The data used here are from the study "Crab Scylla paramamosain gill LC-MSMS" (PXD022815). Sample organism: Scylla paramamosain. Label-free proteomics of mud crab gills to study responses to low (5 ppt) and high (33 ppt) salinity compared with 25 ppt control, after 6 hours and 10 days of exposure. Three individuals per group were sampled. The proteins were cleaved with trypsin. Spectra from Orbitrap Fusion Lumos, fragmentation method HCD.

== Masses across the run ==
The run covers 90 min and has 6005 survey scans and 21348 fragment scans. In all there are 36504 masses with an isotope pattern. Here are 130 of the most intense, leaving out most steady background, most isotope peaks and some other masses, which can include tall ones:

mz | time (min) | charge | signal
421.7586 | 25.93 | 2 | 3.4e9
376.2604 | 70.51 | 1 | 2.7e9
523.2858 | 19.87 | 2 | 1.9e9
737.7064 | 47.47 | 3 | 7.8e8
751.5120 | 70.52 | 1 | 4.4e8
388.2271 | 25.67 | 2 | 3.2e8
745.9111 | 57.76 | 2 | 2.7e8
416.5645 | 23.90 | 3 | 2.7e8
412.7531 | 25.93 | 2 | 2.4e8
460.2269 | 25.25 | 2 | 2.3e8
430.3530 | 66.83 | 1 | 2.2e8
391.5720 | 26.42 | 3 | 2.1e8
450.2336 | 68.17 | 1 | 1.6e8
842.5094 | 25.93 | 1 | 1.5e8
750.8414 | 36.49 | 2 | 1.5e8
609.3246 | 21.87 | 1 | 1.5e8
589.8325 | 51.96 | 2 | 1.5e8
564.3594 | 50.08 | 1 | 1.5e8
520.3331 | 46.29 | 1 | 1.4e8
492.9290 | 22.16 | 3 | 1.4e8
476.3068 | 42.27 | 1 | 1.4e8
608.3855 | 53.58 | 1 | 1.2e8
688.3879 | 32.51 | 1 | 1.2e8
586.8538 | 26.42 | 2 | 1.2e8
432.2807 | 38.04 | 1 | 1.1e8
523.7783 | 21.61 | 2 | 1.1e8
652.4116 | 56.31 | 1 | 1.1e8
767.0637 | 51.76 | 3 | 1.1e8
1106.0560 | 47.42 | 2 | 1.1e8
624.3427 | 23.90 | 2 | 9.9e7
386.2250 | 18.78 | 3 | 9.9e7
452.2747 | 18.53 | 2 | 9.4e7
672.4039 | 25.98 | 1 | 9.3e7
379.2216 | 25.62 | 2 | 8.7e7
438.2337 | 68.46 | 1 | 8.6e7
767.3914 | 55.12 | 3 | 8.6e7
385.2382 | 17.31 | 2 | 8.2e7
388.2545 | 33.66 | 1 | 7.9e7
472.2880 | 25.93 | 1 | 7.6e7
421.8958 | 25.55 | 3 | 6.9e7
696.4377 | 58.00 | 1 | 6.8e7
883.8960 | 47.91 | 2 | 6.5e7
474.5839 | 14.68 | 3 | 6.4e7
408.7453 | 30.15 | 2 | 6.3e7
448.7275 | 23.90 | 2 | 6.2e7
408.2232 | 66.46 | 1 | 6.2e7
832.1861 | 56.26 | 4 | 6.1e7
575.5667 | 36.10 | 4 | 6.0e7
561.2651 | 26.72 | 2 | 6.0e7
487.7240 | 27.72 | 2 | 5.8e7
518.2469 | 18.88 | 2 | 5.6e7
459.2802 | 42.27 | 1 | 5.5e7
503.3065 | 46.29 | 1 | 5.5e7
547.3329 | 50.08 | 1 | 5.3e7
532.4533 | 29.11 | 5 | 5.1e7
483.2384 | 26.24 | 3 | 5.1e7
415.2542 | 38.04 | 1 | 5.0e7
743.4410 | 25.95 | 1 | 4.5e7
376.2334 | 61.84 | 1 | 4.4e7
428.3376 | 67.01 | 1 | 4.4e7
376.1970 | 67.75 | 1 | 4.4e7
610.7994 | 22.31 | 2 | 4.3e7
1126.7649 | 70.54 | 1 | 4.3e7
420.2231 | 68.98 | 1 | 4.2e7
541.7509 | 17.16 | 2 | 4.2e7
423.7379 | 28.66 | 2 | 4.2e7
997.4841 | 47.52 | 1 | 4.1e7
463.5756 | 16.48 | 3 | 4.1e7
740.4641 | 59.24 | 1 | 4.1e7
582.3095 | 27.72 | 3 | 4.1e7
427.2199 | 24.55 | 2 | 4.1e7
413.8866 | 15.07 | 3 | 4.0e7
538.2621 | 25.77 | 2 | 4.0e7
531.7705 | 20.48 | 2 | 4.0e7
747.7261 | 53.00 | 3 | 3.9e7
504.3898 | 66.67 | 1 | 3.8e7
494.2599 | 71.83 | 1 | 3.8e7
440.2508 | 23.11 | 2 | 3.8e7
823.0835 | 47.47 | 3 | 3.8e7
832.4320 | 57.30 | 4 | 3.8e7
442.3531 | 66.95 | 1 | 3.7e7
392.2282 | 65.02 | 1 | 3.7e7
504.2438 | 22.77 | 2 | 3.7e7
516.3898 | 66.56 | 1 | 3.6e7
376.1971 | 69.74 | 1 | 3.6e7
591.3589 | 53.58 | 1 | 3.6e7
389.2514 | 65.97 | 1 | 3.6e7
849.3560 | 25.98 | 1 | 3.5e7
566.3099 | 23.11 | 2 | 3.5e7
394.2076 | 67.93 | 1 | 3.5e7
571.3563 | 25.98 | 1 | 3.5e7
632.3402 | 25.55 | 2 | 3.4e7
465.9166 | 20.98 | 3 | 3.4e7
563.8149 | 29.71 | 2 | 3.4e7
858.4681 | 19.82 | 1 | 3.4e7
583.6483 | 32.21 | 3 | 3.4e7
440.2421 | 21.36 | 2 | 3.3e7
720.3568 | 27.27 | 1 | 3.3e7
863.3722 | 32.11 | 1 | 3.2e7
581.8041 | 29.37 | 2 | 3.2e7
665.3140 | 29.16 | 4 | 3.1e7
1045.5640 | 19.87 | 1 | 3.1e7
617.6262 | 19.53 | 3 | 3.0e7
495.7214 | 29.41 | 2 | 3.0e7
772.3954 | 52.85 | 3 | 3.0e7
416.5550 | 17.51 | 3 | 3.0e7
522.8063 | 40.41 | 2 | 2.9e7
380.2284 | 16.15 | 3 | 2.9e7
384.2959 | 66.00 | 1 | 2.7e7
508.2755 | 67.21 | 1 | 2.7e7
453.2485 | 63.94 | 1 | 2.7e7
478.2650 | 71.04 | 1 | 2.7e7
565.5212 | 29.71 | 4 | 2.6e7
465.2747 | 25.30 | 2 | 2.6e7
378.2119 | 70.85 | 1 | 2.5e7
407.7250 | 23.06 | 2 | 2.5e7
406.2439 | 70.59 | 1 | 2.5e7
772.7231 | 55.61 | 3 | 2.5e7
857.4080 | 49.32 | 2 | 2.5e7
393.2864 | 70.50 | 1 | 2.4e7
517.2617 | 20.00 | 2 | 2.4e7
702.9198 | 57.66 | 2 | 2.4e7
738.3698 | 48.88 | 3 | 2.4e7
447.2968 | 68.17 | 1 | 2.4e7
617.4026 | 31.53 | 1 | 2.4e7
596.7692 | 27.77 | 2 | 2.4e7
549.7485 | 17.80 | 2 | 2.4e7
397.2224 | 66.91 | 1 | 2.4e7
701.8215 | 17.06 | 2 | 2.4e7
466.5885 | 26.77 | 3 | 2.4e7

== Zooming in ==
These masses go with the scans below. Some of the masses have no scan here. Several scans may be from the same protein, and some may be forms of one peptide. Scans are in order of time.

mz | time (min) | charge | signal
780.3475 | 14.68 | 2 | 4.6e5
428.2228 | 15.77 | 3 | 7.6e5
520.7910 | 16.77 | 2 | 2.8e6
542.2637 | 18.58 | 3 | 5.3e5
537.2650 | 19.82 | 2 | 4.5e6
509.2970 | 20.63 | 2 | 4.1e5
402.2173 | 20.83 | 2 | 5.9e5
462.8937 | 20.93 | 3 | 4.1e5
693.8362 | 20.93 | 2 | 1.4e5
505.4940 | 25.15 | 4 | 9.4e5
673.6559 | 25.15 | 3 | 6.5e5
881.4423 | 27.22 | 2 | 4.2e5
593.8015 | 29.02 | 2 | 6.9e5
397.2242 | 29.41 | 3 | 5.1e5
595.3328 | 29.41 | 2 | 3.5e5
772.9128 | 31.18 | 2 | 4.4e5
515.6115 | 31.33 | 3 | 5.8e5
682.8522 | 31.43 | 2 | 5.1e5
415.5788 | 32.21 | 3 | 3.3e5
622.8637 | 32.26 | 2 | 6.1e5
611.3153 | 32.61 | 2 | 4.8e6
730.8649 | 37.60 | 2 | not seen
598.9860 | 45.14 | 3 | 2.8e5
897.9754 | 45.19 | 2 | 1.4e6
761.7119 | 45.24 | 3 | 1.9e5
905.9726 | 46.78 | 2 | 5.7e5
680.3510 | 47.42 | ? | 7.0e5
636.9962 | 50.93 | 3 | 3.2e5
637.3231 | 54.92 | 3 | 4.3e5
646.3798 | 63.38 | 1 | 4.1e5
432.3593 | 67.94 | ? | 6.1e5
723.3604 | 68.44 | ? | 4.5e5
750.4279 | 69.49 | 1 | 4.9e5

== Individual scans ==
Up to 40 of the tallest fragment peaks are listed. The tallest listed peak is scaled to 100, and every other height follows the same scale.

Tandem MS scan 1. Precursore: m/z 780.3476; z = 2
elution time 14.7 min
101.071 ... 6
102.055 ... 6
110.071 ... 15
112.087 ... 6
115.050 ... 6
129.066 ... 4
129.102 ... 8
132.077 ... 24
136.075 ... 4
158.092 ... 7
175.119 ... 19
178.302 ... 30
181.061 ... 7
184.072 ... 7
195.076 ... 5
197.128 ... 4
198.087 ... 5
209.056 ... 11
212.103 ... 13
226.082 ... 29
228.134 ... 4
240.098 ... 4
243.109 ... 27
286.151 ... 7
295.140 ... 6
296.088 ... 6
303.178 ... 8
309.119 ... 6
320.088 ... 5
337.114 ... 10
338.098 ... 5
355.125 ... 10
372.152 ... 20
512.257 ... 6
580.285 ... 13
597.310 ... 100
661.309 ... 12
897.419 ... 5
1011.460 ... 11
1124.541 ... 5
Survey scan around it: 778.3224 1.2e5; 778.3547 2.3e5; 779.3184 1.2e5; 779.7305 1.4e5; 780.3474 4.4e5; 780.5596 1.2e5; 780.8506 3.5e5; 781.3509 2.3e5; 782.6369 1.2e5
Proposed sequence: NQEINANDPNM[Oxidation]QR
Chance of being right: 0.90
Other possibilities: none close
From: Uncharacterized protein (O3P69_009997, A0AAW0SNL7)
Annotated peaks: [(101.071, "Q immonium"), (102.055, "E immonium"), (112.087, "R-NH3 immonium"), (158.092, "y1-NH3"), (175.119, "y1"), (226.082, "b2-NH3"), (243.109, "b2"), (286.151, "y2-NH3"), (303.178, "y2"), (355.125, "b3-NH3"), (372.152, "b3"), (597.310, "y5-CH4SO"), (661.309, "y5"), (897.419, "y8-CH4SO"), (1011.460, "y9-CH4SO"), (1124.541, "y10-CH4SO")]

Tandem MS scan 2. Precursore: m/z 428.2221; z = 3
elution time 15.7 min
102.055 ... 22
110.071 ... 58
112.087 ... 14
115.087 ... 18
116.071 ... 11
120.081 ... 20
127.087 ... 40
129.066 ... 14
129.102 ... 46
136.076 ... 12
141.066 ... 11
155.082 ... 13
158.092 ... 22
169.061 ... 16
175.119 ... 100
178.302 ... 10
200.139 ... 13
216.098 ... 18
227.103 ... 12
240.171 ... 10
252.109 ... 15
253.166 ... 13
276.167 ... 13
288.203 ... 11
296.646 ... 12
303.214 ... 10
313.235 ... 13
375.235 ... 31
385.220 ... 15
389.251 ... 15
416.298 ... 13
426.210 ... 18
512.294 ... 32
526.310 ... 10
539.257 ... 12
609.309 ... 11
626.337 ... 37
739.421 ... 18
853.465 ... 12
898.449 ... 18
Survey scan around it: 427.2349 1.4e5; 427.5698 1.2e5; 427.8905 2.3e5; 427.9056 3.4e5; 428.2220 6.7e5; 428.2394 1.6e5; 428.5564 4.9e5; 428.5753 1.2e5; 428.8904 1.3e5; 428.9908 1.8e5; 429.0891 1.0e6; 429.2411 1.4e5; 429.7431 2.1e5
Proposed sequence: EGAATNLNHSLR
Chance of being right: 0.99
Other possibilities: none close
From: Dystonin (O3P69_016548, A0AAW0SHI8)
Annotated peaks: [(102.055, "a1"), (110.071, "H immonium"), (112.087, "R-NH3 immonium"), (129.066, "internal GA"), (158.092, "y1-NH3"), (169.061, "b2-H2O"), (175.119, "y1"), (216.098, "internal TN"), (252.109, "internal NH"), (288.203, "y2"), (375.235, "y3"), (512.294, "y4"), (609.309, "y5-NH3"), (626.337, "y5"), (739.421, "y6"), (853.465, "y7")]

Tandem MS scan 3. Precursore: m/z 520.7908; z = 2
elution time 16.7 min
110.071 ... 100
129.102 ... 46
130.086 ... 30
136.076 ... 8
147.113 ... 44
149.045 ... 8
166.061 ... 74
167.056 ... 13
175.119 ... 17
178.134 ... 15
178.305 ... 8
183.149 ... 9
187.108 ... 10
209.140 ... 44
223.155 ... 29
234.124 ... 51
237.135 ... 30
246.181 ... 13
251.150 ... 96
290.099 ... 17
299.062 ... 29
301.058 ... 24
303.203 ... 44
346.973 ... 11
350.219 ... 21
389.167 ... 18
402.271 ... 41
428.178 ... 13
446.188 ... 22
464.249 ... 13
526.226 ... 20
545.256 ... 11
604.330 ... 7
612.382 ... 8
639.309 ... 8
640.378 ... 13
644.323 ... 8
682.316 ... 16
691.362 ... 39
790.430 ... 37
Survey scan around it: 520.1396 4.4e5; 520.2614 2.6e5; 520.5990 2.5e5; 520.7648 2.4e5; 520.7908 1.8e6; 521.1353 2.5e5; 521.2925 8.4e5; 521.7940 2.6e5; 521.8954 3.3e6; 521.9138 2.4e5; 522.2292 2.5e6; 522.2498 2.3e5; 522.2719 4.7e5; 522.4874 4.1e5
Proposed sequence: IHVSSDVGVK
Chance of being right: 0.99
Other possibilities: none close
From: Basement membrane-specific heparan sulfate proteoglycan core protein (O3P69_003490, A0AAW0UMJ9)
Annotated peaks: [(110.071, "H immonium"), (129.102, "y1-H2O"), (130.086, "y1-NH3"), (147.113, "y1"), (187.108, "internal VS"), (209.140, "internal HV-CO"), (223.155, "a2"), (237.135, "internal HV"), (246.181, "y2"), (251.150, "b2"), (290.099, "internal SSD"), (303.203, "y3"), (350.219, "b3"), (389.167, "internal VSSD"), (402.271, "y4"), (464.249, "y9++"), (604.330, "y6"), (639.309, "b6"), (691.362, "y7"), (790.430, "y8")]

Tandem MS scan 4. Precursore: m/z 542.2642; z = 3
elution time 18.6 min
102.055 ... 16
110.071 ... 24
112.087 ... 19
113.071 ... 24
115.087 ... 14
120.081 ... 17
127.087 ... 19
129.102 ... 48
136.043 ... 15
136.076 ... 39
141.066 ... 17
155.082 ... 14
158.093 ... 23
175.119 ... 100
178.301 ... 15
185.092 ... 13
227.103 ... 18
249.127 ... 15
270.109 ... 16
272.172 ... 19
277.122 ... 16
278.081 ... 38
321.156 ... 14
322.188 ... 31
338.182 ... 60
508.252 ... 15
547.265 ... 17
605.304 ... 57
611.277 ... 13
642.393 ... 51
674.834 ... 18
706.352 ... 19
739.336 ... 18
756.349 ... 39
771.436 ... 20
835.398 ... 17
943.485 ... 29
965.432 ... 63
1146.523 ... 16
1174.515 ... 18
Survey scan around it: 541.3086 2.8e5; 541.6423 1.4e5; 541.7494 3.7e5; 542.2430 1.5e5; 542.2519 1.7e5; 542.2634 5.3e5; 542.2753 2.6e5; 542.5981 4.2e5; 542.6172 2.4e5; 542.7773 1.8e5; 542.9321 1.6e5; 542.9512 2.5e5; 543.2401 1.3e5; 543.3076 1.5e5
Proposed sequence: IM[Dioxidation]NLRPEQSGEYR
Chance of being right: 0.90
Other possibilities: none close
From: Uncharacterized protein (O3P69_009997, A0AAW0SNL7)
Annotated peaks: [(102.055, "E immonium"), (112.087, "R-NH3 immonium"), (136.076, "Y immonium"), (158.093, "y1-NH3"), (175.119, "y1"), (249.127, "a2"), (277.122, "b2"), (321.156, "y2-NH3"), (338.182, "y2"), (547.265, "internal M[Dioxidation]NLR"), (611.277, "y5"), (674.834, "y11++"), (739.336, "y6"), (756.349, "y12++"), (965.432, "y8")]

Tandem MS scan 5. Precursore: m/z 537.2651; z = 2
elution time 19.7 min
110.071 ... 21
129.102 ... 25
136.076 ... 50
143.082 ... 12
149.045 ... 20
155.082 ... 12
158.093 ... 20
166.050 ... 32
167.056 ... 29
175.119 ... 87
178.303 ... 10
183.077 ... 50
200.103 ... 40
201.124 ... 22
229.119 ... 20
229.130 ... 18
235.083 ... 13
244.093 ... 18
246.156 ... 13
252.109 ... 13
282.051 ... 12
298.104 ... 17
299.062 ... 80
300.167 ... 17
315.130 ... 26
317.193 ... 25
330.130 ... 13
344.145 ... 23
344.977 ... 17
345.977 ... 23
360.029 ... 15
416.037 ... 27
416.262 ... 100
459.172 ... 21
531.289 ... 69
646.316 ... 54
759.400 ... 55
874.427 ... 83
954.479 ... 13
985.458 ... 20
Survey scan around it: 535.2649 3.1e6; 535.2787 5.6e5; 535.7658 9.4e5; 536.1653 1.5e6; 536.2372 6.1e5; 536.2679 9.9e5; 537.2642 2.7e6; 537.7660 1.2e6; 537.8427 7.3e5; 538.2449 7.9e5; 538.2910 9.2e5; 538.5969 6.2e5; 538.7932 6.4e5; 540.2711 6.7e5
Proposed sequence: AQDLDDVAAR
Chance of being right: 0.99
Other possibilities: none close
From: Dystonin (O3P69_016548, A0AAW0SHI8)
Annotated peaks: [(143.082, "internal AA"), (158.093, "y1-NH3"), (175.119, "y1"), (183.077, "b2-NH3"), (200.103, "b2"), (201.124, "internal DL-CO"), (229.119, "internal DL"), (229.130, "y2-NH3"), (244.093, "internal QD"), (246.156, "y2"), (298.104, "b3-NH3"), (300.167, "y3-NH3"), (315.130, "b3"), (317.193, "y3"), (330.130, "internal DDV"), (344.145, "internal DLD"), (416.262, "y4"), (459.172, "internal DLDD"), (531.289, "y5"), (646.316, "y6"), (759.400, "y7"), (874.427, "y8"), (985.458, "y9-NH3")]

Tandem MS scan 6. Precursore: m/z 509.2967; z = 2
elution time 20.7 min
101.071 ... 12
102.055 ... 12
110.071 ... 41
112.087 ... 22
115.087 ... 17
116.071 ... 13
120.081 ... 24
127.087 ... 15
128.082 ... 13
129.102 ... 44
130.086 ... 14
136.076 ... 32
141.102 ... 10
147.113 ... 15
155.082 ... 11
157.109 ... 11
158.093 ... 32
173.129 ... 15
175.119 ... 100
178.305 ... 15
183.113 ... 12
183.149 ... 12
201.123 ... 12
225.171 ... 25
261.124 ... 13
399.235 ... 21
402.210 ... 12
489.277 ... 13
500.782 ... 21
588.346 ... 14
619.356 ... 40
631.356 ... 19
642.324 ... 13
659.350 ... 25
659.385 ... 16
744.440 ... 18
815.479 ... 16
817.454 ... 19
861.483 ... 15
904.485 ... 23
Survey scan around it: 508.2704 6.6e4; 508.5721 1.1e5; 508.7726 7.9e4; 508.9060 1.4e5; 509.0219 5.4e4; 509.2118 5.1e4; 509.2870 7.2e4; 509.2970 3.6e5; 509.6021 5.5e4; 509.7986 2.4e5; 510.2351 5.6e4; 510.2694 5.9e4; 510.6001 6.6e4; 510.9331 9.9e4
Proposed sequence: RLEPYLAR
Chance of being right: 0.98
Other possibilities: none close
From: Large proline-rich protein BAG6 (O3P69_002387, A0AAW0V6Z9)
Annotated peaks: [(102.055, "E immonium"), (112.087, "R-NH3 immonium"), (136.076, "Y immonium"), (157.109, "y1-H2O"), (158.093, "y1-NH3"), (175.119, "y1"), (399.235, "b3"), (500.782, "precursor-NH3++"), (619.356, "y5"), (631.356, "a5"), (642.324, "b5-NH3"), (659.350, "b5"), (861.483, "y7")]

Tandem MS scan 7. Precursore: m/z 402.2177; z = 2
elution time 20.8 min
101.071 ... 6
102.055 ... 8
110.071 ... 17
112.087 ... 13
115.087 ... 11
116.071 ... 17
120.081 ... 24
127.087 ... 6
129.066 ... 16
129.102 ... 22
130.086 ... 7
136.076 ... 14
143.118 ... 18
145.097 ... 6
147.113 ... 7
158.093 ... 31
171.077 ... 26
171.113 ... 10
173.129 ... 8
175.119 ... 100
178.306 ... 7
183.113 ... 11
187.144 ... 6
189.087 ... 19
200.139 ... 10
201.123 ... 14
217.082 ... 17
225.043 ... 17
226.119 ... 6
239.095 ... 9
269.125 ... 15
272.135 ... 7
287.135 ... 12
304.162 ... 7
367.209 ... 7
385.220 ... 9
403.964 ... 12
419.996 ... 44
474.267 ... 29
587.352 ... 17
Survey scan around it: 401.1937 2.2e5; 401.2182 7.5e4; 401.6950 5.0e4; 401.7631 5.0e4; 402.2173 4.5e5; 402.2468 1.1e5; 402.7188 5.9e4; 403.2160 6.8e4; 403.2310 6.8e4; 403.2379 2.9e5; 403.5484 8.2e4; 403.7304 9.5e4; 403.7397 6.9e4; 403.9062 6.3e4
Proposed sequence: TDLGIER
Chance of being right: 0.75
Other possibilities: none close
From: FAD-binding FR-type domain-containing protein (O3P69_005147, A0AAW0UE41), if the peptide is right
Annotated peaks: [(102.055, "E immonium"), (112.087, "R-NH3 immonium"), (158.093, "y1-NH3"), (175.119, "y1"), (189.087, "a2"), (217.082, "b2"), (287.135, "y2-NH3"), (304.162, "y2"), (474.267, "y4"), (587.352, "y5")]

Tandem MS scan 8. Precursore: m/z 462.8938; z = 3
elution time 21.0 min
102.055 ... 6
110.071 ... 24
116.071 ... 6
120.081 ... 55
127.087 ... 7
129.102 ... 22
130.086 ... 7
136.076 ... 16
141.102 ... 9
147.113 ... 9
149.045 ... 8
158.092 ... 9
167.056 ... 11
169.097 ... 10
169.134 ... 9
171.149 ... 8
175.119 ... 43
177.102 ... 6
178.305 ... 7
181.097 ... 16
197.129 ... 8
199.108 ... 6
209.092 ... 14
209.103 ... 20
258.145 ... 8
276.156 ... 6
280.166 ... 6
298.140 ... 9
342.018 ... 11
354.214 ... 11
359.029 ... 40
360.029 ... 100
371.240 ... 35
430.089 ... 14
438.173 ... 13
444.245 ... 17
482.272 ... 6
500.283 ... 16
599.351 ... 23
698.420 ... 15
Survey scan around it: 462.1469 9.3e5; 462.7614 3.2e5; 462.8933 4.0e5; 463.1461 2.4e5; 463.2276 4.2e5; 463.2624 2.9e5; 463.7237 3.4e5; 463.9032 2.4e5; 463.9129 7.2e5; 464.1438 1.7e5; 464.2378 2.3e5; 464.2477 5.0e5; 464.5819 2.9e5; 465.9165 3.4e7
Proposed sequence: AHNDIGFSTPAEK
Chance of being right: 0.90
Other possibilities: none close
From: Uncharacterized protein (O3P69_009997, A0AAW0SNL7)
Annotated peaks: [(102.055, "E immonium"), (110.071, "H immonium"), (120.081, "F immonium"), (129.102, "y1-H2O"), (130.086, "y1-NH3"), (147.113, "y1"), (209.103, "b2"), (258.145, "y2-H2O"), (276.156, "y2"), (298.140, "internal PAE"), (438.173, "b4"), (444.245, "y4")]

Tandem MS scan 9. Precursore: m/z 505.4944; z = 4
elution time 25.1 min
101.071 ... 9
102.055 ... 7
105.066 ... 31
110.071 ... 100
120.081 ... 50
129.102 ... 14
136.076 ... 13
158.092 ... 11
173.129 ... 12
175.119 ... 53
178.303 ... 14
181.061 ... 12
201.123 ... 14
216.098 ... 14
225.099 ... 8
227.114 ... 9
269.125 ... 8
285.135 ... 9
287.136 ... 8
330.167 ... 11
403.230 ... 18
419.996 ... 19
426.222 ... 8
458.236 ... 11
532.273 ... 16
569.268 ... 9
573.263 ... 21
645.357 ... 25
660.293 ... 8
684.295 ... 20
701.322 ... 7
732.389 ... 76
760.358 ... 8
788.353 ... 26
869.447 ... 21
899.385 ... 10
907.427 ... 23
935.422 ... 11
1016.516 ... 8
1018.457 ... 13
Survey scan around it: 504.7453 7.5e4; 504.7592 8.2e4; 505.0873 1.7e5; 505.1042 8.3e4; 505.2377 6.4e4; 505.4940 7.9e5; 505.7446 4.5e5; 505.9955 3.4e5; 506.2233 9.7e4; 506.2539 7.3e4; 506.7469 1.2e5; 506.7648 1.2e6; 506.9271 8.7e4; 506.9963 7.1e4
Proposed sequence: SQSRVDDSQFHSLEVER
Chance of being right: 0.99
Other possibilities: none close
From: Basement membrane-specific heparan sulfate proteoglycan core protein (O3P69_003490, A0AAW0UMJ9)
Annotated peaks: [(101.071, "Q immonium"), (102.055, "E immonium"), (110.071, "H immonium"), (120.081, "F immonium"), (158.092, "y1-NH3"), (173.129, "internal SL-CO"), (175.119, "y1"), (201.123, "internal SL"), (216.098, "b2"), (225.099, "internal HS"), (285.135, "internal FH"), (287.136, "y2-NH3"), (330.167, "internal SLE"), (403.230, "y3"), (426.222, "y7-H2O++"), (458.236, "internal SRVD"), (532.273, "y4"), (645.357, "y5"), (732.389, "y6"), (760.358, "a7"), (788.353, "b7"), (869.447, "y7"), (1016.516, "y8")]

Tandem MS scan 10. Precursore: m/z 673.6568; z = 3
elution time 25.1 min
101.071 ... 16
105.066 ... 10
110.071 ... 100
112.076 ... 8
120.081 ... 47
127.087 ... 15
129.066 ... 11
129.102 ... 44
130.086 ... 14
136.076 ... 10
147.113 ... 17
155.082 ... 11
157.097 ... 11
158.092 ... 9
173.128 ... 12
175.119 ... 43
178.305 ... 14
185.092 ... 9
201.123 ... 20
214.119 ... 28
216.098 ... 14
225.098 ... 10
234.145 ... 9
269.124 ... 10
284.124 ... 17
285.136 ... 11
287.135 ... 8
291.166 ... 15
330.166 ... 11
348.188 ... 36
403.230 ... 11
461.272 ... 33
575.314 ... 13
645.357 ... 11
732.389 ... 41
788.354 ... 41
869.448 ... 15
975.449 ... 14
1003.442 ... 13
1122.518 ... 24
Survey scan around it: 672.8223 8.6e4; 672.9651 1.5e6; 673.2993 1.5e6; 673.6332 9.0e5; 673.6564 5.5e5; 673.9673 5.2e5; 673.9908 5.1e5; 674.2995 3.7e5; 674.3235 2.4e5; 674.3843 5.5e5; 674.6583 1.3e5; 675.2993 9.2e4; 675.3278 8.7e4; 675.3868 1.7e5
Same neutral mass as scan 9, in a different charge state and at about the same time. Shared peaks include that scan's b2, b7, y1, y3, y5, y6 and y7.
Proposed sequence: SQSRVDDSQFHSLEVER
Chance of being right: 0.99
Other possibilities: none close
From: Basement membrane-specific heparan sulfate proteoglycan core protein (O3P69_003490, A0AAW0UMJ9)
Annotated peaks: [(101.071, "Q immonium"), (110.071, "H immonium"), (120.081, "F immonium"), (158.092, "y1-NH3"), (173.128, "internal SL-CO"), (175.119, "y1"), (201.123, "internal SL"), (216.098, "b2"), (225.098, "internal HS"), (285.136, "internal FH"), (287.135, "y2-NH3"), (330.166, "internal SLE"), (403.230, "y3"), (645.357, "y5"), (732.389, "y6"), (788.354, "b7"), (869.448, "y7"), (975.449, "a9"), (1003.442, "b9")]

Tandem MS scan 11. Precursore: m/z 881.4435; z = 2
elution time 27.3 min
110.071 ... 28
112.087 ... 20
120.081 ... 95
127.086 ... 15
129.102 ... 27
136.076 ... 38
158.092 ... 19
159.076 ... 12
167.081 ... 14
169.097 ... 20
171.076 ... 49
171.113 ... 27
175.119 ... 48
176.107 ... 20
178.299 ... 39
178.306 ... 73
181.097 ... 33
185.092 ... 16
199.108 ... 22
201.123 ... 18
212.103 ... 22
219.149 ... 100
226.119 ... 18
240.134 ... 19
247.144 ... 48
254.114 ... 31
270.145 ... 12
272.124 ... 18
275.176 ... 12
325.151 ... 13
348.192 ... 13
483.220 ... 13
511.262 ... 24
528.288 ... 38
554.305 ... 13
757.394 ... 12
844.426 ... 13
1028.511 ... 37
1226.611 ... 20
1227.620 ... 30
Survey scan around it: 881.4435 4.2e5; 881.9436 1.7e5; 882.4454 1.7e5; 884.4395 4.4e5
Proposed sequence: FVTSTPTPSSAGTPAAGGR
Chance of being right: 0.90
Other possibilities: none close
From: Dystonin (O3P69_016548, A0AAW0SHI8)
Annotated peaks: [(112.087, "R-NH3 immonium"), (120.081, "F immonium"), (158.092, "y1-NH3"), (159.076, "internal SA"), (167.081, "internal PS-H2O"), (169.097, "internal PA"), (171.113, "internal TP-CO"), (175.119, "y1"), (181.097, "internal TP-H2O"), (185.092, "internal PS"), (199.108, "internal TP"), (201.123, "internal VT"), (219.149, "a2"), (240.134, "internal PAA"), (247.144, "b2"), (254.114, "internal PSS-H2O"), (270.145, "internal TPA"), (272.124, "internal PSS"), (348.192, "b3"), (511.262, "y6-NH3"), (528.288, "y6"), (757.394, "y9"), (844.426, "y10"), (1028.511, "y12"), (1226.611, "y14")]

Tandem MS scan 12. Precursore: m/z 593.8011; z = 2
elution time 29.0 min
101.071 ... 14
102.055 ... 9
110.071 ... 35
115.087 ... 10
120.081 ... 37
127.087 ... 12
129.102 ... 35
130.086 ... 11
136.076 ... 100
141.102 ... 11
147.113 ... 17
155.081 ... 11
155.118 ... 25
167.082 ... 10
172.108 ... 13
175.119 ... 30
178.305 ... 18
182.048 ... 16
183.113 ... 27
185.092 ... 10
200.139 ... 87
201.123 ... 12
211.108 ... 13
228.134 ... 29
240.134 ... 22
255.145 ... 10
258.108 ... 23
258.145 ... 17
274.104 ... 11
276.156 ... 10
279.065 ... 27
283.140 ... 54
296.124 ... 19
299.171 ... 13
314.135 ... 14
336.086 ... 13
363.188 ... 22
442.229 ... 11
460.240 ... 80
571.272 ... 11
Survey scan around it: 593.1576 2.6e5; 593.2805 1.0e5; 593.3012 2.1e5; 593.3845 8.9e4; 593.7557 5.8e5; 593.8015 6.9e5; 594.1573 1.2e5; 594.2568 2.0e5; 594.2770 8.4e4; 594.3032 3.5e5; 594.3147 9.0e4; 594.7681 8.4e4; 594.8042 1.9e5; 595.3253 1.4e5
Proposed sequence: NLAADLEPSEK
Chance of being right: 0.99
Other possibilities: none close
From: Dystonin (O3P69_016548, A0AAW0SHI8)
Annotated peaks: [(102.055, "E immonium"), (129.102, "y1-H2O"), (130.086, "y1-NH3"), (147.113, "y1"), (200.139, "a2"), (211.108, "b2-NH3"), (228.134, "b2"), (258.108, "internal AAD"), (258.145, "y2-H2O"), (276.156, "y2"), (296.124, "internal EPS-H2O"), (299.171, "b3"), (314.135, "internal EPS"), (363.188, "y3"), (442.229, "y4-H2O"), (460.240, "y4"), (571.272, "y5-H2O")]

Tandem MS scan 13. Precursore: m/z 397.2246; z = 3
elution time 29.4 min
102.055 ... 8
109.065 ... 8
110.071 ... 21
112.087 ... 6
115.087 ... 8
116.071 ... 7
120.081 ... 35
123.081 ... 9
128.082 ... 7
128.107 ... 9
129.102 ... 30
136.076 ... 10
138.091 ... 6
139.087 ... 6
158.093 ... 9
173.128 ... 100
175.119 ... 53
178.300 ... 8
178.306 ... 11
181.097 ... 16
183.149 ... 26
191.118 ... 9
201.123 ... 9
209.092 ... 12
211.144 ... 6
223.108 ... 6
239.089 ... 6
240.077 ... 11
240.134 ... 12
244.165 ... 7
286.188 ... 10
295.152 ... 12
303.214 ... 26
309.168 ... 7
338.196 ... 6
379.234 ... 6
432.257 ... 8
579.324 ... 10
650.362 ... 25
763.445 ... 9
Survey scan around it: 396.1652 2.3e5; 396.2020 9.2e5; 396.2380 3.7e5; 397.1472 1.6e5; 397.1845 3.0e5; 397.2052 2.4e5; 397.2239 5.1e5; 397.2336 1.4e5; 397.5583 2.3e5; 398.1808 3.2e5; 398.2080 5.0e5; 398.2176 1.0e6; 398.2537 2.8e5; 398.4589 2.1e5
Proposed sequence: SLEPIAFEKR
Chance of being right: 0.99
Other possibilities: none close
From: Dystonin (O3P69_016548, A0AAW0SHI8)
Annotated peaks: [(102.055, "E immonium"), (112.087, "R-NH3 immonium"), (120.081, "F immonium"), (158.093, "y1-NH3"), (173.128, "a2"), (175.119, "y1"), (183.149, "internal PI-CO"), (201.123, "b2"), (211.144, "internal PI"), (286.188, "y2-NH3"), (303.214, "y2"), (432.257, "y3"), (579.324, "y4"), (650.362, "y5"), (763.445, "y6")]

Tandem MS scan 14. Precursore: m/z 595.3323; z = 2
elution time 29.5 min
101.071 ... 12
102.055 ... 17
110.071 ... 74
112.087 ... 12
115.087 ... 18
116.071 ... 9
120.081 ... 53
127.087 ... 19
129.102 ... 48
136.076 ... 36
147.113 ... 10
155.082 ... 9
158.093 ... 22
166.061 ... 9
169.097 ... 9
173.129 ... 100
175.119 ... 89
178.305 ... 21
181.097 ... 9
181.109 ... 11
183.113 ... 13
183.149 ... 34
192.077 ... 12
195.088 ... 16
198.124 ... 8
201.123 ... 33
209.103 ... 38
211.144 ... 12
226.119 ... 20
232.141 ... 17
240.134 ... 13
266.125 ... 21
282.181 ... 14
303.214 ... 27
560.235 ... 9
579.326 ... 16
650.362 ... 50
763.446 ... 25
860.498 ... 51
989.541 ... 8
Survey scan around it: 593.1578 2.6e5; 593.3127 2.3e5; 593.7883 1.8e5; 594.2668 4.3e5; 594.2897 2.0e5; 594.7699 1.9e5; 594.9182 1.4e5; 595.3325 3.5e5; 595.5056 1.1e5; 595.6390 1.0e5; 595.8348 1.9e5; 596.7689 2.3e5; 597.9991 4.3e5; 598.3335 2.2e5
The same neutral mass as scan 13, at another charge and at about the same time. The peaks in common include that scan's b2, y1, y2, y4, y5 and y6.
Proposed sequence: SLEPIAFEKR
Chance of being right: 0.99
Other possibilities: none close
From: Dystonin (O3P69_016548, A0AAW0SHI8)
Annotated peaks: [(102.055, "E immonium"), (112.087, "R-NH3 immonium"), (120.081, "F immonium"), (158.093, "y1-NH3"), (173.129, "a2"), (175.119, "y1"), (183.113, "b2-H2O"), (183.149, "internal PI-CO"), (201.123, "b2"), (211.144, "internal PI"), (282.181, "internal PIA"), (303.214, "y2"), (579.326, "y4"), (650.362, "y5"), (763.446, "y6"), (860.498, "y7"), (989.541, "y8")]

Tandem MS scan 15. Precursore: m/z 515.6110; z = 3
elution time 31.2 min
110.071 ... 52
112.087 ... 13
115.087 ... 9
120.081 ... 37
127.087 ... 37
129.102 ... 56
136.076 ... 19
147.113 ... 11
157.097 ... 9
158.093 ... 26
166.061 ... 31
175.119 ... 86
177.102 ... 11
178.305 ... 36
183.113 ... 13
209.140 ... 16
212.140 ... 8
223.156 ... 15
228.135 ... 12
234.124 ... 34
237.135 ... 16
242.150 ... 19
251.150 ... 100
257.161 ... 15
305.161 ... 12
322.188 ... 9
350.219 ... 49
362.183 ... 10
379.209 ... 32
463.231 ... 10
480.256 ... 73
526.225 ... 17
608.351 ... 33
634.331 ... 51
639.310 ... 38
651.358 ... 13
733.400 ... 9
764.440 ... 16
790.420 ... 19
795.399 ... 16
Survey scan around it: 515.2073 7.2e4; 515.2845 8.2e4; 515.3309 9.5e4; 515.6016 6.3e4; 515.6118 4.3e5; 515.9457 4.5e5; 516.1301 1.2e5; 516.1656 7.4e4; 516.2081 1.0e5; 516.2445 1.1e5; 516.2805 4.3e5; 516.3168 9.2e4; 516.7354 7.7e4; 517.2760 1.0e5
Against scan 3, the neutral mass is about 504.24 Da heavier. Shared peaks include that scan's b2, b3 and b6. Shifted by that mass: that scan's y1 to 651.358 (y5 here).
Proposed sequence: IHVSSDVGVK[Carbamyl]TGFR
Chance of being right: 0.90
Other possibilities: none close
From: Basement membrane-specific heparan sulfate proteoglycan core protein (O3P69_003490, A0AAW0UMJ9)
Annotated peaks: [(110.071, "H immonium"), (112.087, "R-NH3 immonium"), (120.081, "F immonium"), (129.102, "internal VG-CO"), (157.097, "internal VG"), (158.093, "y1-NH3"), (175.119, "y1"), (209.140, "internal HV-CO"), (223.156, "a2"), (237.135, "internal HV"), (251.150, "b2"), (305.161, "y2-NH3"), (322.188, "y2"), (350.219, "b3"), (362.183, "y3-NH3"), (379.209, "y3"), (463.231, "y4-NH3"), (480.256, "y4"), (634.331, "y5-NH3"), (639.310, "b6"), (651.358, "y5"), (733.400, "y6-NH3"), (790.420, "y7-NH3"), (795.399, "b8")]

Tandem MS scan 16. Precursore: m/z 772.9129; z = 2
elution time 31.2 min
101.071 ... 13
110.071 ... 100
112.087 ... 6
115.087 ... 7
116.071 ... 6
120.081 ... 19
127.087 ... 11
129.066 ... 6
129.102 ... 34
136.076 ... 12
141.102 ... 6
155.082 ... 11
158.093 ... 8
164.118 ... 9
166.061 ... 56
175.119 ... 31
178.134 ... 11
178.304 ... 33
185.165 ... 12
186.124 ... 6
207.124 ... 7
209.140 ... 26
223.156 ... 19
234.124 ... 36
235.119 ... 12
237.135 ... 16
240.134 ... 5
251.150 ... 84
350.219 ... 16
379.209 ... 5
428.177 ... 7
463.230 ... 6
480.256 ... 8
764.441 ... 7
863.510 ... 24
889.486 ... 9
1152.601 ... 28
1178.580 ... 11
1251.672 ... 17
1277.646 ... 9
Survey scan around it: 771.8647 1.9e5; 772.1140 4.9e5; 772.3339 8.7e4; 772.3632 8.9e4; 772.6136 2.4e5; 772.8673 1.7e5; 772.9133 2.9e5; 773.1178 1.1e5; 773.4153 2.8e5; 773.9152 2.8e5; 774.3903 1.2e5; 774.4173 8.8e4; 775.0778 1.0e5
Proposed sequence: not identified

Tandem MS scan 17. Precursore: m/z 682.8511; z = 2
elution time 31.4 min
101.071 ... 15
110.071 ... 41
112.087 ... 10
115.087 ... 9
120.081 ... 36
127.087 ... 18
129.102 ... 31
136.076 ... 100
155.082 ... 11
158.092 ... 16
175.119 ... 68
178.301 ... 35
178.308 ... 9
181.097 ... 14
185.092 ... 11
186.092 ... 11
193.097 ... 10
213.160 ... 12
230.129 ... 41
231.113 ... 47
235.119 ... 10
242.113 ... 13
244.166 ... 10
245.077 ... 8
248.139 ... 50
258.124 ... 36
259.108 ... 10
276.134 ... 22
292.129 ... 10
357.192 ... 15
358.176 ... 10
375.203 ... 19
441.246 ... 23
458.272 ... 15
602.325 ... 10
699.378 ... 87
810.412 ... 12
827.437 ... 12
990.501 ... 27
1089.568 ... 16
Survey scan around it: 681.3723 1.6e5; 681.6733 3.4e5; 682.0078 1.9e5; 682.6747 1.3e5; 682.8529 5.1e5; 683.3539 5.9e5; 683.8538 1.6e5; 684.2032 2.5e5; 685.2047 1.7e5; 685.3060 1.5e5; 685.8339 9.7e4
Proposed sequence: QFVYQPGSPSVR
Chance of being right: 0.99
Other possibilities: none close
From: Uncharacterized protein (O3P69_002948, A0AAW0UID7)
Annotated peaks: [(101.071, "a1"), (112.087, "R-NH3 immonium"), (120.081, "F immonium"), (127.087, "internal PG-CO"), (136.076, "Y immonium"), (155.082, "internal PG"), (158.092, "y1-NH3"), (175.119, "y1"), (185.092, "internal SP"), (242.113, "internal PGS"), (248.139, "a2"), (258.124, "b2-H2O"), (259.108, "b2-NH3"), (276.134, "b2"), (292.129, "internal YQ"), (357.192, "b3-H2O"), (358.176, "b3-NH3"), (375.203, "b3"), (441.246, "y4-NH3"), (458.272, "y4"), (602.325, "y6"), (699.378, "y7"), (810.412, "y8-NH3"), (827.437, "y8"), (990.501, "y9"), (1089.568, "y10")]

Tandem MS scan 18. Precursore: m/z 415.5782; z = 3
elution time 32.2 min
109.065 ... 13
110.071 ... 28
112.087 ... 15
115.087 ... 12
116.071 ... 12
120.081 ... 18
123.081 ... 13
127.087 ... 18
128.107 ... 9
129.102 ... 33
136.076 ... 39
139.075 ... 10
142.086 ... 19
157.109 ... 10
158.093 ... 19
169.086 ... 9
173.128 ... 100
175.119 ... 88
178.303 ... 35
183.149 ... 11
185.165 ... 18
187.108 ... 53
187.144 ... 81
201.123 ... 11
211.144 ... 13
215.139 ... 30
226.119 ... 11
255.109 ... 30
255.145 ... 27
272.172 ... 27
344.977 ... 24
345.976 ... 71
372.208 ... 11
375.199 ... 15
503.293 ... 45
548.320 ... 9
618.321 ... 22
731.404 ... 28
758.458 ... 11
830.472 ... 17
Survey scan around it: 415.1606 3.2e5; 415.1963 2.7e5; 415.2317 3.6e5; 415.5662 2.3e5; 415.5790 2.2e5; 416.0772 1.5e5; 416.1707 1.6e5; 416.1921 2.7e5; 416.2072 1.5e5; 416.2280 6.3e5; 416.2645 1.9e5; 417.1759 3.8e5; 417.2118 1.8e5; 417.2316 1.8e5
Proposed sequence: SLTLVLDKAER
Chance of being right: 0.99
Other possibilities: none close
From: Dystonin (O3P69_016548, A0AAW0SHI8)
Annotated peaks: [(112.087, "R-NH3 immonium"), (157.109, "y1-H2O"), (158.093, "y1-NH3"), (173.128, "a2"), (175.119, "y1"), (201.123, "b2"), (375.199, "y3"), (503.293, "y4"), (618.321, "y5"), (731.404, "y6"), (830.472, "y7")]

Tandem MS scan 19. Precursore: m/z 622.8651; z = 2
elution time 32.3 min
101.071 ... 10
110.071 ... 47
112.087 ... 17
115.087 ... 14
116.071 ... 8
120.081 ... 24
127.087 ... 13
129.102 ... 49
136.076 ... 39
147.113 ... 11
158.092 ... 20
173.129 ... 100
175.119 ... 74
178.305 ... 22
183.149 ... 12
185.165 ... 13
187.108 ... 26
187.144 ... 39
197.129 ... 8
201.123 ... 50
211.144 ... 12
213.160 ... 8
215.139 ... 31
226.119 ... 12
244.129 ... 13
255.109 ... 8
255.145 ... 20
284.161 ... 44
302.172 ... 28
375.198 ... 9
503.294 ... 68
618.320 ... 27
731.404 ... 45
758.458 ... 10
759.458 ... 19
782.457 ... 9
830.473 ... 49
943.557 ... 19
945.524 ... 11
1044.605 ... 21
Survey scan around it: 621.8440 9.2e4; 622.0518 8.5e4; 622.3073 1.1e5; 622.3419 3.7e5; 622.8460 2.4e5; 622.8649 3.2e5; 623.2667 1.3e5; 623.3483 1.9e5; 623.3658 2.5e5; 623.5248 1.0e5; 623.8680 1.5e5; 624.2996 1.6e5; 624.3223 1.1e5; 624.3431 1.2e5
The same neutral mass as scan 18, in a different charge state and at about the same time. The peaks in common include that scan's b2, y1, y3, y4, y5, y6 and y7.
Proposed sequence: SLTLVLDKAER
Chance of being right: 0.99
Other possibilities: none close
From: Dystonin (O3P69_016548, A0AAW0SHI8)
Annotated peaks: [(112.087, "R-NH3 immonium"), (158.092, "y1-NH3"), (173.129, "a2"), (175.119, "y1"), (185.165, "internal LV-CO"), (187.144, "internal LT-CO"), (197.129, "internal LT-H2O"), (201.123, "b2"), (213.160, "internal LV"), (215.139, "internal LT"), (244.129, "internal DK"), (284.161, "b3-H2O"), (302.172, "b3"), (375.198, "y3"), (503.294, "y4"), (618.320, "y5"), (731.404, "y6"), (830.473, "y7"), (943.557, "y8"), (1044.605, "y9")]

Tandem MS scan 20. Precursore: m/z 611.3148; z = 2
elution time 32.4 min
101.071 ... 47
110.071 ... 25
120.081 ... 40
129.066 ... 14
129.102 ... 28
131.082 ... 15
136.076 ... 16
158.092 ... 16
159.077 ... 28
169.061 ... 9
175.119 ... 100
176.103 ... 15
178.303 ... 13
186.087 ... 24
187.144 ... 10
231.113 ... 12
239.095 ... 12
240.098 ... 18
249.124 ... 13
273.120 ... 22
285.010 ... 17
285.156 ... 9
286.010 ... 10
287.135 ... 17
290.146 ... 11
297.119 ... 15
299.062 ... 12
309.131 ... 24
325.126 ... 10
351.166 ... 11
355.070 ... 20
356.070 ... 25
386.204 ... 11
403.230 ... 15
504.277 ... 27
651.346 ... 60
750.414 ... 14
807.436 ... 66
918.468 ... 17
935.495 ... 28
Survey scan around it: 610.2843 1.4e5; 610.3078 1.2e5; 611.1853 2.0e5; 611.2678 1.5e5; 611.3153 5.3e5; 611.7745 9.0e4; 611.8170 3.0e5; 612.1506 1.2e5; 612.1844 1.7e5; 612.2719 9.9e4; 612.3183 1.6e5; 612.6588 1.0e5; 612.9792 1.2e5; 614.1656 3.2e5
Proposed sequence: TGQQGVFTLDR
Chance of being right: 0.99
Other possibilities: none close
From: Basement membrane-specific heparan sulfate proteoglycan core protein (O3P69_003490, A0AAW0UMJ9)
Annotated peaks: [(101.071, "Q immonium"), (120.081, "F immonium"), (131.082, "a2"), (158.092, "y1-NH3"), (159.077, "b2"), (175.119, "y1"), (186.087, "internal GQ"), (231.113, "internal FT-H2O"), (249.124, "internal FT"), (273.120, "y2-NH3"), (285.156, "internal QGV"), (287.135, "b3"), (290.146, "y2"), (386.204, "y3-NH3"), (403.230, "y3"), (504.277, "y4"), (651.346, "y5"), (750.414, "y6"), (807.436, "y7"), (918.468, "y8-NH3"), (935.495, "y8")]

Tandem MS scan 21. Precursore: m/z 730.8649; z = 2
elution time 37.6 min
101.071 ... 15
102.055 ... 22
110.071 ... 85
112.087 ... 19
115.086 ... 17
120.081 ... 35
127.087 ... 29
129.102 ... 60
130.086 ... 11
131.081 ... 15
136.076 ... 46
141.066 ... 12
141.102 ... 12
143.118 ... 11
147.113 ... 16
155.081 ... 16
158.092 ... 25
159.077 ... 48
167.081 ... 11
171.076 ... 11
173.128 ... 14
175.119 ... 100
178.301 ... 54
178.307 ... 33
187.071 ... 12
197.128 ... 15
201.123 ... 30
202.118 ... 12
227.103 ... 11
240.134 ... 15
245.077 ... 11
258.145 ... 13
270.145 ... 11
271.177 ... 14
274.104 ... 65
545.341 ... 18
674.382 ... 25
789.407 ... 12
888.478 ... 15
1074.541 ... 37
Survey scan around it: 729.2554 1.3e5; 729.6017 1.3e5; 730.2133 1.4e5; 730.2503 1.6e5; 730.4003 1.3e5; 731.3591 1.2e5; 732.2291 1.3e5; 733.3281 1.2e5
Proposed sequence: TGDIGEVDETGVLR
Chance of being right: 0.99
Other possibilities: none close
From: long-chain-fatty-acid--CoA ligase (O3P69_007603, A0AAW0UXL0)
Annotated peaks: [(102.055, "E immonium"), (112.087, "R-NH3 immonium"), (131.081, "a2"), (141.066, "b2-H2O"), (158.092, "y1-NH3"), (159.077, "b2"), (175.119, "y1"), (240.134, "internal TGV-H2O"), (258.145, "internal TGV"), (271.177, "y2-NH3"), (274.104, "b3"), (545.341, "y5"), (674.382, "y6"), (789.407, "y7"), (888.478, "y8"), (1074.541, "y10")]

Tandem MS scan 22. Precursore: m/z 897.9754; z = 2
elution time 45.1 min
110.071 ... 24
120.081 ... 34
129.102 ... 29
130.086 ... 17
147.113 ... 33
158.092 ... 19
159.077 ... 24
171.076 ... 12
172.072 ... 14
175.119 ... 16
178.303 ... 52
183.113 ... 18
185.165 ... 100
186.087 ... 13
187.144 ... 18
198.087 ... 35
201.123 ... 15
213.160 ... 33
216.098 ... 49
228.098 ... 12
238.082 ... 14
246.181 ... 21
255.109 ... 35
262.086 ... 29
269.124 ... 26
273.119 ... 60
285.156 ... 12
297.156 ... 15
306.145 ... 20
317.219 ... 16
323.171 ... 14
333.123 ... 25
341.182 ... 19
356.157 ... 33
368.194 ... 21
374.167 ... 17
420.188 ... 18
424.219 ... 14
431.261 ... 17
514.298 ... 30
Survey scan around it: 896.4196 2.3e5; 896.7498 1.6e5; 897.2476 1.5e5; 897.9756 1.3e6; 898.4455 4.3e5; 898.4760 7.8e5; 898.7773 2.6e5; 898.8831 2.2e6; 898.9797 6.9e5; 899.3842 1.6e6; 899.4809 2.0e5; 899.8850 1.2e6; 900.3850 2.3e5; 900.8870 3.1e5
Proposed sequence: LVTGNTLNTGFVM[Oxidation]NAVK
Chance of being right: 0.90
Other possibilities: none close
From: Basement membrane-specific heparan sulfate proteoglycan core protein (O3P69_003490, A0AAW0UMJ9)
Annotated peaks: [(120.081, "F immonium"), (129.102, "y1-H2O"), (130.086, "y1-NH3"), (147.113, "y1"), (185.165, "a2"), (213.160, "b2"), (246.181, "y2"), (255.109, "internal TGN-H2O"), (273.119, "internal TGN"), (285.156, "internal NAV"), (306.145, "internal TGF"), (317.219, "y3"), (333.123, "internal M[Oxidation]NA"), (374.167, "internal TGNT"), (420.188, "internal NTGF"), (431.261, "y4"), (514.298, "y5-CH4SO")]

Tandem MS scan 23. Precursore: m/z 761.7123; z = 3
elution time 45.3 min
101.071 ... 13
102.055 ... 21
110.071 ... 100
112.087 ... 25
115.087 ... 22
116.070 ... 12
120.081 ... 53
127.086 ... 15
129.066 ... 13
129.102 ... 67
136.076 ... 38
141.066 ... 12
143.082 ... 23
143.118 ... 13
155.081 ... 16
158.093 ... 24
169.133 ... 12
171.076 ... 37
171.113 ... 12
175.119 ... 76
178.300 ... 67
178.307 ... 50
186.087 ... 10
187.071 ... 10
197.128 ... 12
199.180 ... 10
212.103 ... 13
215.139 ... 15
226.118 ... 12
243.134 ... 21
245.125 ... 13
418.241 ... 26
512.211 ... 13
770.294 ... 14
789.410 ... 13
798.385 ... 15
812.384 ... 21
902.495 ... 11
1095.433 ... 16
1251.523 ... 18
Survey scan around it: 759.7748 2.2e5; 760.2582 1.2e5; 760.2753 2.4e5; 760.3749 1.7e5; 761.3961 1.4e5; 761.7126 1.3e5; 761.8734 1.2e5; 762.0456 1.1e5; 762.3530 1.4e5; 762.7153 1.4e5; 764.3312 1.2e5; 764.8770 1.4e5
Proposed sequence: [Gln->pyro-Glu]-QERDEEGREVGILEIEGVSR
Chance of being right: 0.90
Other possibilities: none close
From: Uncharacterized protein (O3P69_009997, A0AAW0SNL7)
Annotated peaks: [(101.071, "Q immonium"), (102.055, "E immonium"), (112.087, "R-NH3 immonium"), (158.093, "y1-NH3"), (175.119, "y1"), (245.125, "y2-NH3"), (418.241, "y4"), (512.211, "b4"), (770.294, "b6"), (789.410, "y7"), (812.384, "b14++"), (902.495, "y8"), (1095.433, "b9-NH3"), (1251.523, "b11-NH3")]

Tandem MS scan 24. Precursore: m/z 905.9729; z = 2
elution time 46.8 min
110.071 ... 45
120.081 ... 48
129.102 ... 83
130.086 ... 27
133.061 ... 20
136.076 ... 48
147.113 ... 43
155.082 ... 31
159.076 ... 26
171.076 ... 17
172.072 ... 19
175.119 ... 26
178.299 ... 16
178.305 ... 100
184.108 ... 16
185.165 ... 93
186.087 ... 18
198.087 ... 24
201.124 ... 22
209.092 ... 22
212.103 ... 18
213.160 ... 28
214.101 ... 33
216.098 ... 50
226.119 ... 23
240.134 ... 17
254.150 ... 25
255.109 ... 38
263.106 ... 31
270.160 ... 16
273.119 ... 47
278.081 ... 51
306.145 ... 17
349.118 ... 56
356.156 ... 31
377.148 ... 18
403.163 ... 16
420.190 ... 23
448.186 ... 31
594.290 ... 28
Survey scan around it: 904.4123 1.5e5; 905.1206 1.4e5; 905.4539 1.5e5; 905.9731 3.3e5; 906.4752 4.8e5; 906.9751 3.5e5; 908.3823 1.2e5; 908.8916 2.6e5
Proposed sequence: LVTGNTLNTGFVM[Dioxidation]NAVK
Chance of being right: 0.35
Other possibilities: none close
From: Basement membrane-specific heparan sulfate proteoglycan core protein (O3P69_003490, A0AAW0UMJ9), if the peptide is right
Annotated peaks: [(120.081, "F immonium"), (129.102, "y1-H2O"), (130.086, "y1-NH3"), (147.113, "y1"), (185.165, "a2"), (213.160, "b2"), (594.290, "y5")]

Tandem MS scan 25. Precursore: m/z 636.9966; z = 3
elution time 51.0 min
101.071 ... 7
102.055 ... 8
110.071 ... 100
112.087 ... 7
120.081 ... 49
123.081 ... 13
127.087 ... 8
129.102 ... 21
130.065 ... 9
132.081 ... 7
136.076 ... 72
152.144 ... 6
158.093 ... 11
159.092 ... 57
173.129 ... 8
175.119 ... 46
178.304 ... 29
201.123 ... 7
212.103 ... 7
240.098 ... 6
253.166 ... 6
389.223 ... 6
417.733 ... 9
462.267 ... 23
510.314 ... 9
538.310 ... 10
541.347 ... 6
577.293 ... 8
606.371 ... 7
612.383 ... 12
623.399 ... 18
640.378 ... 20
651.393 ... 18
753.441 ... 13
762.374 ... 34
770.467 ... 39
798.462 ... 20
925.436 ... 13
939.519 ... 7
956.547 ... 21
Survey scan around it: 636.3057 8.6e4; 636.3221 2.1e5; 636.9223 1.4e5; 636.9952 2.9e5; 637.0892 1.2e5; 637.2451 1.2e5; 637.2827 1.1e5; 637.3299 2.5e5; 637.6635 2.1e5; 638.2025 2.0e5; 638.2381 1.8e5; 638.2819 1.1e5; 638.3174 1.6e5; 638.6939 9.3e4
Proposed sequence: RPNGLLFWYGQDSTVR
Chance of being right: 0.99
Other possibilities: none close
From: Basement membrane-specific heparan sulfate proteoglycan core protein (O3P69_003490, A0AAW0UMJ9)
Annotated peaks: [(101.071, "Q immonium"), (112.087, "R-NH3 immonium"), (120.081, "F immonium"), (136.076, "Y immonium"), (158.093, "y1-NH3"), (159.092, "W immonium"), (173.129, "internal TV-CO"), (175.119, "y1"), (201.123, "internal TV"), (212.103, "internal PN"), (462.267, "y4"), (510.314, "a5"), (538.310, "b5"), (577.293, "y5"), (623.399, "a6"), (651.393, "b6"), (762.374, "y7"), (770.467, "a7"), (798.462, "b7"), (925.436, "y8")]

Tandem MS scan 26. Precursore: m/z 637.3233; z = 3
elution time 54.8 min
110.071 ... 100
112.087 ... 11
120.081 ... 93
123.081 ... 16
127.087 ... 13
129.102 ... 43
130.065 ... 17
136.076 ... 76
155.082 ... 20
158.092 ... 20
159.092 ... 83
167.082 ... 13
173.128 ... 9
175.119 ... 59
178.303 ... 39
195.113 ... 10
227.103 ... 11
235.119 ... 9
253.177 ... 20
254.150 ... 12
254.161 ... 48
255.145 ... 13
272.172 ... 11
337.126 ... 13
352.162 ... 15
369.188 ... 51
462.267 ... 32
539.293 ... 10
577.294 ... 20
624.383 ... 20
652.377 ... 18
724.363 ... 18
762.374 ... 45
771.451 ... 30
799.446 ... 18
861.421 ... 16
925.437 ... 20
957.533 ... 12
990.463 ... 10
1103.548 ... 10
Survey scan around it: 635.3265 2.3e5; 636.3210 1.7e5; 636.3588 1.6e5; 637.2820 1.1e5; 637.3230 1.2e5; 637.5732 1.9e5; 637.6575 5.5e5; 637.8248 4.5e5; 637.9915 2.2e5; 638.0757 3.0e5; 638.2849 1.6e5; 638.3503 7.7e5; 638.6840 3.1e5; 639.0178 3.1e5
Against scan 25, the neutral mass is about 0.98 Da heavier. Recurring here: scan 25's y1, y4, y5, y7 and y8. Moved by the same mass: scan 25's b5 to 539.293, b6 to 652.377, b7 to 799.446.
Proposed sequence: RPN[Deamidated]GLLFWYGQDSTVR
Chance of being right: 0.95
Other possibilities: none close
From: Basement membrane-specific heparan sulfate proteoglycan core protein (O3P69_003490, A0AAW0UMJ9)
Annotated peaks: [(112.087, "R-NH3 immonium"), (120.081, "F immonium"), (136.076, "Y immonium"), (158.092, "y1-NH3"), (159.092, "W immonium"), (175.119, "y1"), (254.161, "b2"), (352.162, "b3-NH3"), (369.188, "b3"), (462.267, "y4"), (539.293, "b5"), (577.294, "y5"), (624.383, "a6"), (652.377, "b6"), (762.374, "y7"), (771.451, "a7"), (799.446, "b7"), (925.437, "y8")]

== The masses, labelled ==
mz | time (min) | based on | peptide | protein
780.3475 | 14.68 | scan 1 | NQEINANDPNM[Oxidation]QR | Uncharacterized protein (A0AAW0SNL7)
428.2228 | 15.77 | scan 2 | EGAATNLNHSLR | Dystonin (A0AAW0SHI8)
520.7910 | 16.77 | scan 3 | IHVSSDVGVK | Basement membrane-specific heparan sulfate proteoglycan core protein (A0AAW0UMJ9)
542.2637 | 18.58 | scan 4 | IM[Dioxidation]NLRPEQSGEYR | Uncharacterized protein (A0AAW0SNL7)
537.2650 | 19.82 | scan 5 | AQDLDDVAAR | Dystonin (A0AAW0SHI8)
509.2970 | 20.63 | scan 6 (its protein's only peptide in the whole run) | RLEPYLAR | Large proline-rich protein BAG6 (A0AAW0V6Z9) (rests on one peptide)
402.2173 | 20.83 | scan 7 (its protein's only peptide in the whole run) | TDLGIER (uncertain) | FAD-binding FR-type domain-containing protein (A0AAW0UE41), if the peptide is right (rests on one peptide)
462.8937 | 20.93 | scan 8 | AHNDIGFSTPAEK | Uncharacterized protein (A0AAW0SNL7)
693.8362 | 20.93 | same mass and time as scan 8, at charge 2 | AHNDIGFSTPAEK | Uncharacterized protein (A0AAW0SNL7)
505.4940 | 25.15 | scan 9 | SQSRVDDSQFHSLEVER | Basement membrane-specific heparan sulfate proteoglycan core protein (A0AAW0UMJ9)
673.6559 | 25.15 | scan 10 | SQSRVDDSQFHSLEVER | Basement membrane-specific heparan sulfate proteoglycan core protein (A0AAW0UMJ9)
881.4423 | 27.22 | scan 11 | FVTSTPTPSSAGTPAAGGR | Dystonin (A0AAW0SHI8)
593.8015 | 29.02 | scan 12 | NLAADLEPSEK | Dystonin (A0AAW0SHI8)
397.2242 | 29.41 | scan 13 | SLEPIAFEKR | Dystonin (A0AAW0SHI8)
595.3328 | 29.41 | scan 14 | SLEPIAFEKR | Dystonin (A0AAW0SHI8)
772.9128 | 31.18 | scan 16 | no label | -
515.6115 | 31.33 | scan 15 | IHVSSDVGVK[Carbamyl]TGFR | Basement membrane-specific heparan sulfate proteoglycan core protein (A0AAW0UMJ9)
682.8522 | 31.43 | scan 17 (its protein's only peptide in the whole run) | QFVYQPGSPSVR | Uncharacterized protein (A0AAW0UID7) (rests on one peptide)
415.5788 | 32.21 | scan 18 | SLTLVLDKAER | Dystonin (A0AAW0SHI8)
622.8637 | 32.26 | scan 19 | SLTLVLDKAER | Dystonin (A0AAW0SHI8)
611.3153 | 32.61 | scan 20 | TGQQGVFTLDR | Basement membrane-specific heparan sulfate proteoglycan core protein (A0AAW0UMJ9)
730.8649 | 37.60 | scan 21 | TGDIGEVDETGVLR | long-chain-fatty-acid--CoA ligase (A0AAW0UXL0)
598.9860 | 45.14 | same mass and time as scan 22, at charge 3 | LVTGNTLNTGFVM[Oxidation]NAVK | Basement membrane-specific heparan sulfate proteoglycan core protein (A0AAW0UMJ9)
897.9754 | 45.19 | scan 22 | LVTGNTLNTGFVM[Oxidation]NAVK | Basement membrane-specific heparan sulfate proteoglycan core protein (A0AAW0UMJ9)
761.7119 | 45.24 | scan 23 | [Gln->pyro-Glu]-QERDEEGREVGILEIEGVSR | Uncharacterized protein (A0AAW0SNL7)
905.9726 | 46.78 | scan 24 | LVTGNTLNTGFVM[Dioxidation]NAVK (only a guess) | Basement membrane-specific heparan sulfate proteoglycan core protein (A0AAW0UMJ9), if the peptide is right
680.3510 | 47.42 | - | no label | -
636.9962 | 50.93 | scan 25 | RPNGLLFWYGQDSTVR | Basement membrane-specific heparan sulfate proteoglycan core protein (A0AAW0UMJ9)
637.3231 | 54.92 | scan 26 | RPN[Deamidated]GLLFWYGQDSTVR | Basement membrane-specific heparan sulfate proteoglycan core protein (A0AAW0UMJ9)
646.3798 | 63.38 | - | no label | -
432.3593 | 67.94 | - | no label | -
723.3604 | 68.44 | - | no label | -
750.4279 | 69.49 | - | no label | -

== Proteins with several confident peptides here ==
- Scans 1, 4, 8 and 23: 4 peptides of Uncharacterized protein (O3P69_009997, A0AAW0SNL7). These scans cover residues 274-286, 363-382, 449-461 and 691-703 of its 914 residues.
- Scans 2, 5, 11, 12, 13, 14, 18 and 19: 6 peptides of Dystonin (O3P69_016548, A0AAW0SHI8). These scans cover residues 75-85, 522-531, 597-606, 1002-1012, 2101-2112 and 2746-2764 of its 2995 residues.
- Scans 3, 9, 10, 15, 20, 22, 25 and 26: 6 peptides of Basement membrane-specific heparan sulfate proteoglycan core protein (O3P69_003490, A0AAW0UMJ9). These scans cover residues 2177-2193, 2412-2425, 2577-2592 and 2623-2650 of its 2735 residues. Scan 24 may belong here too.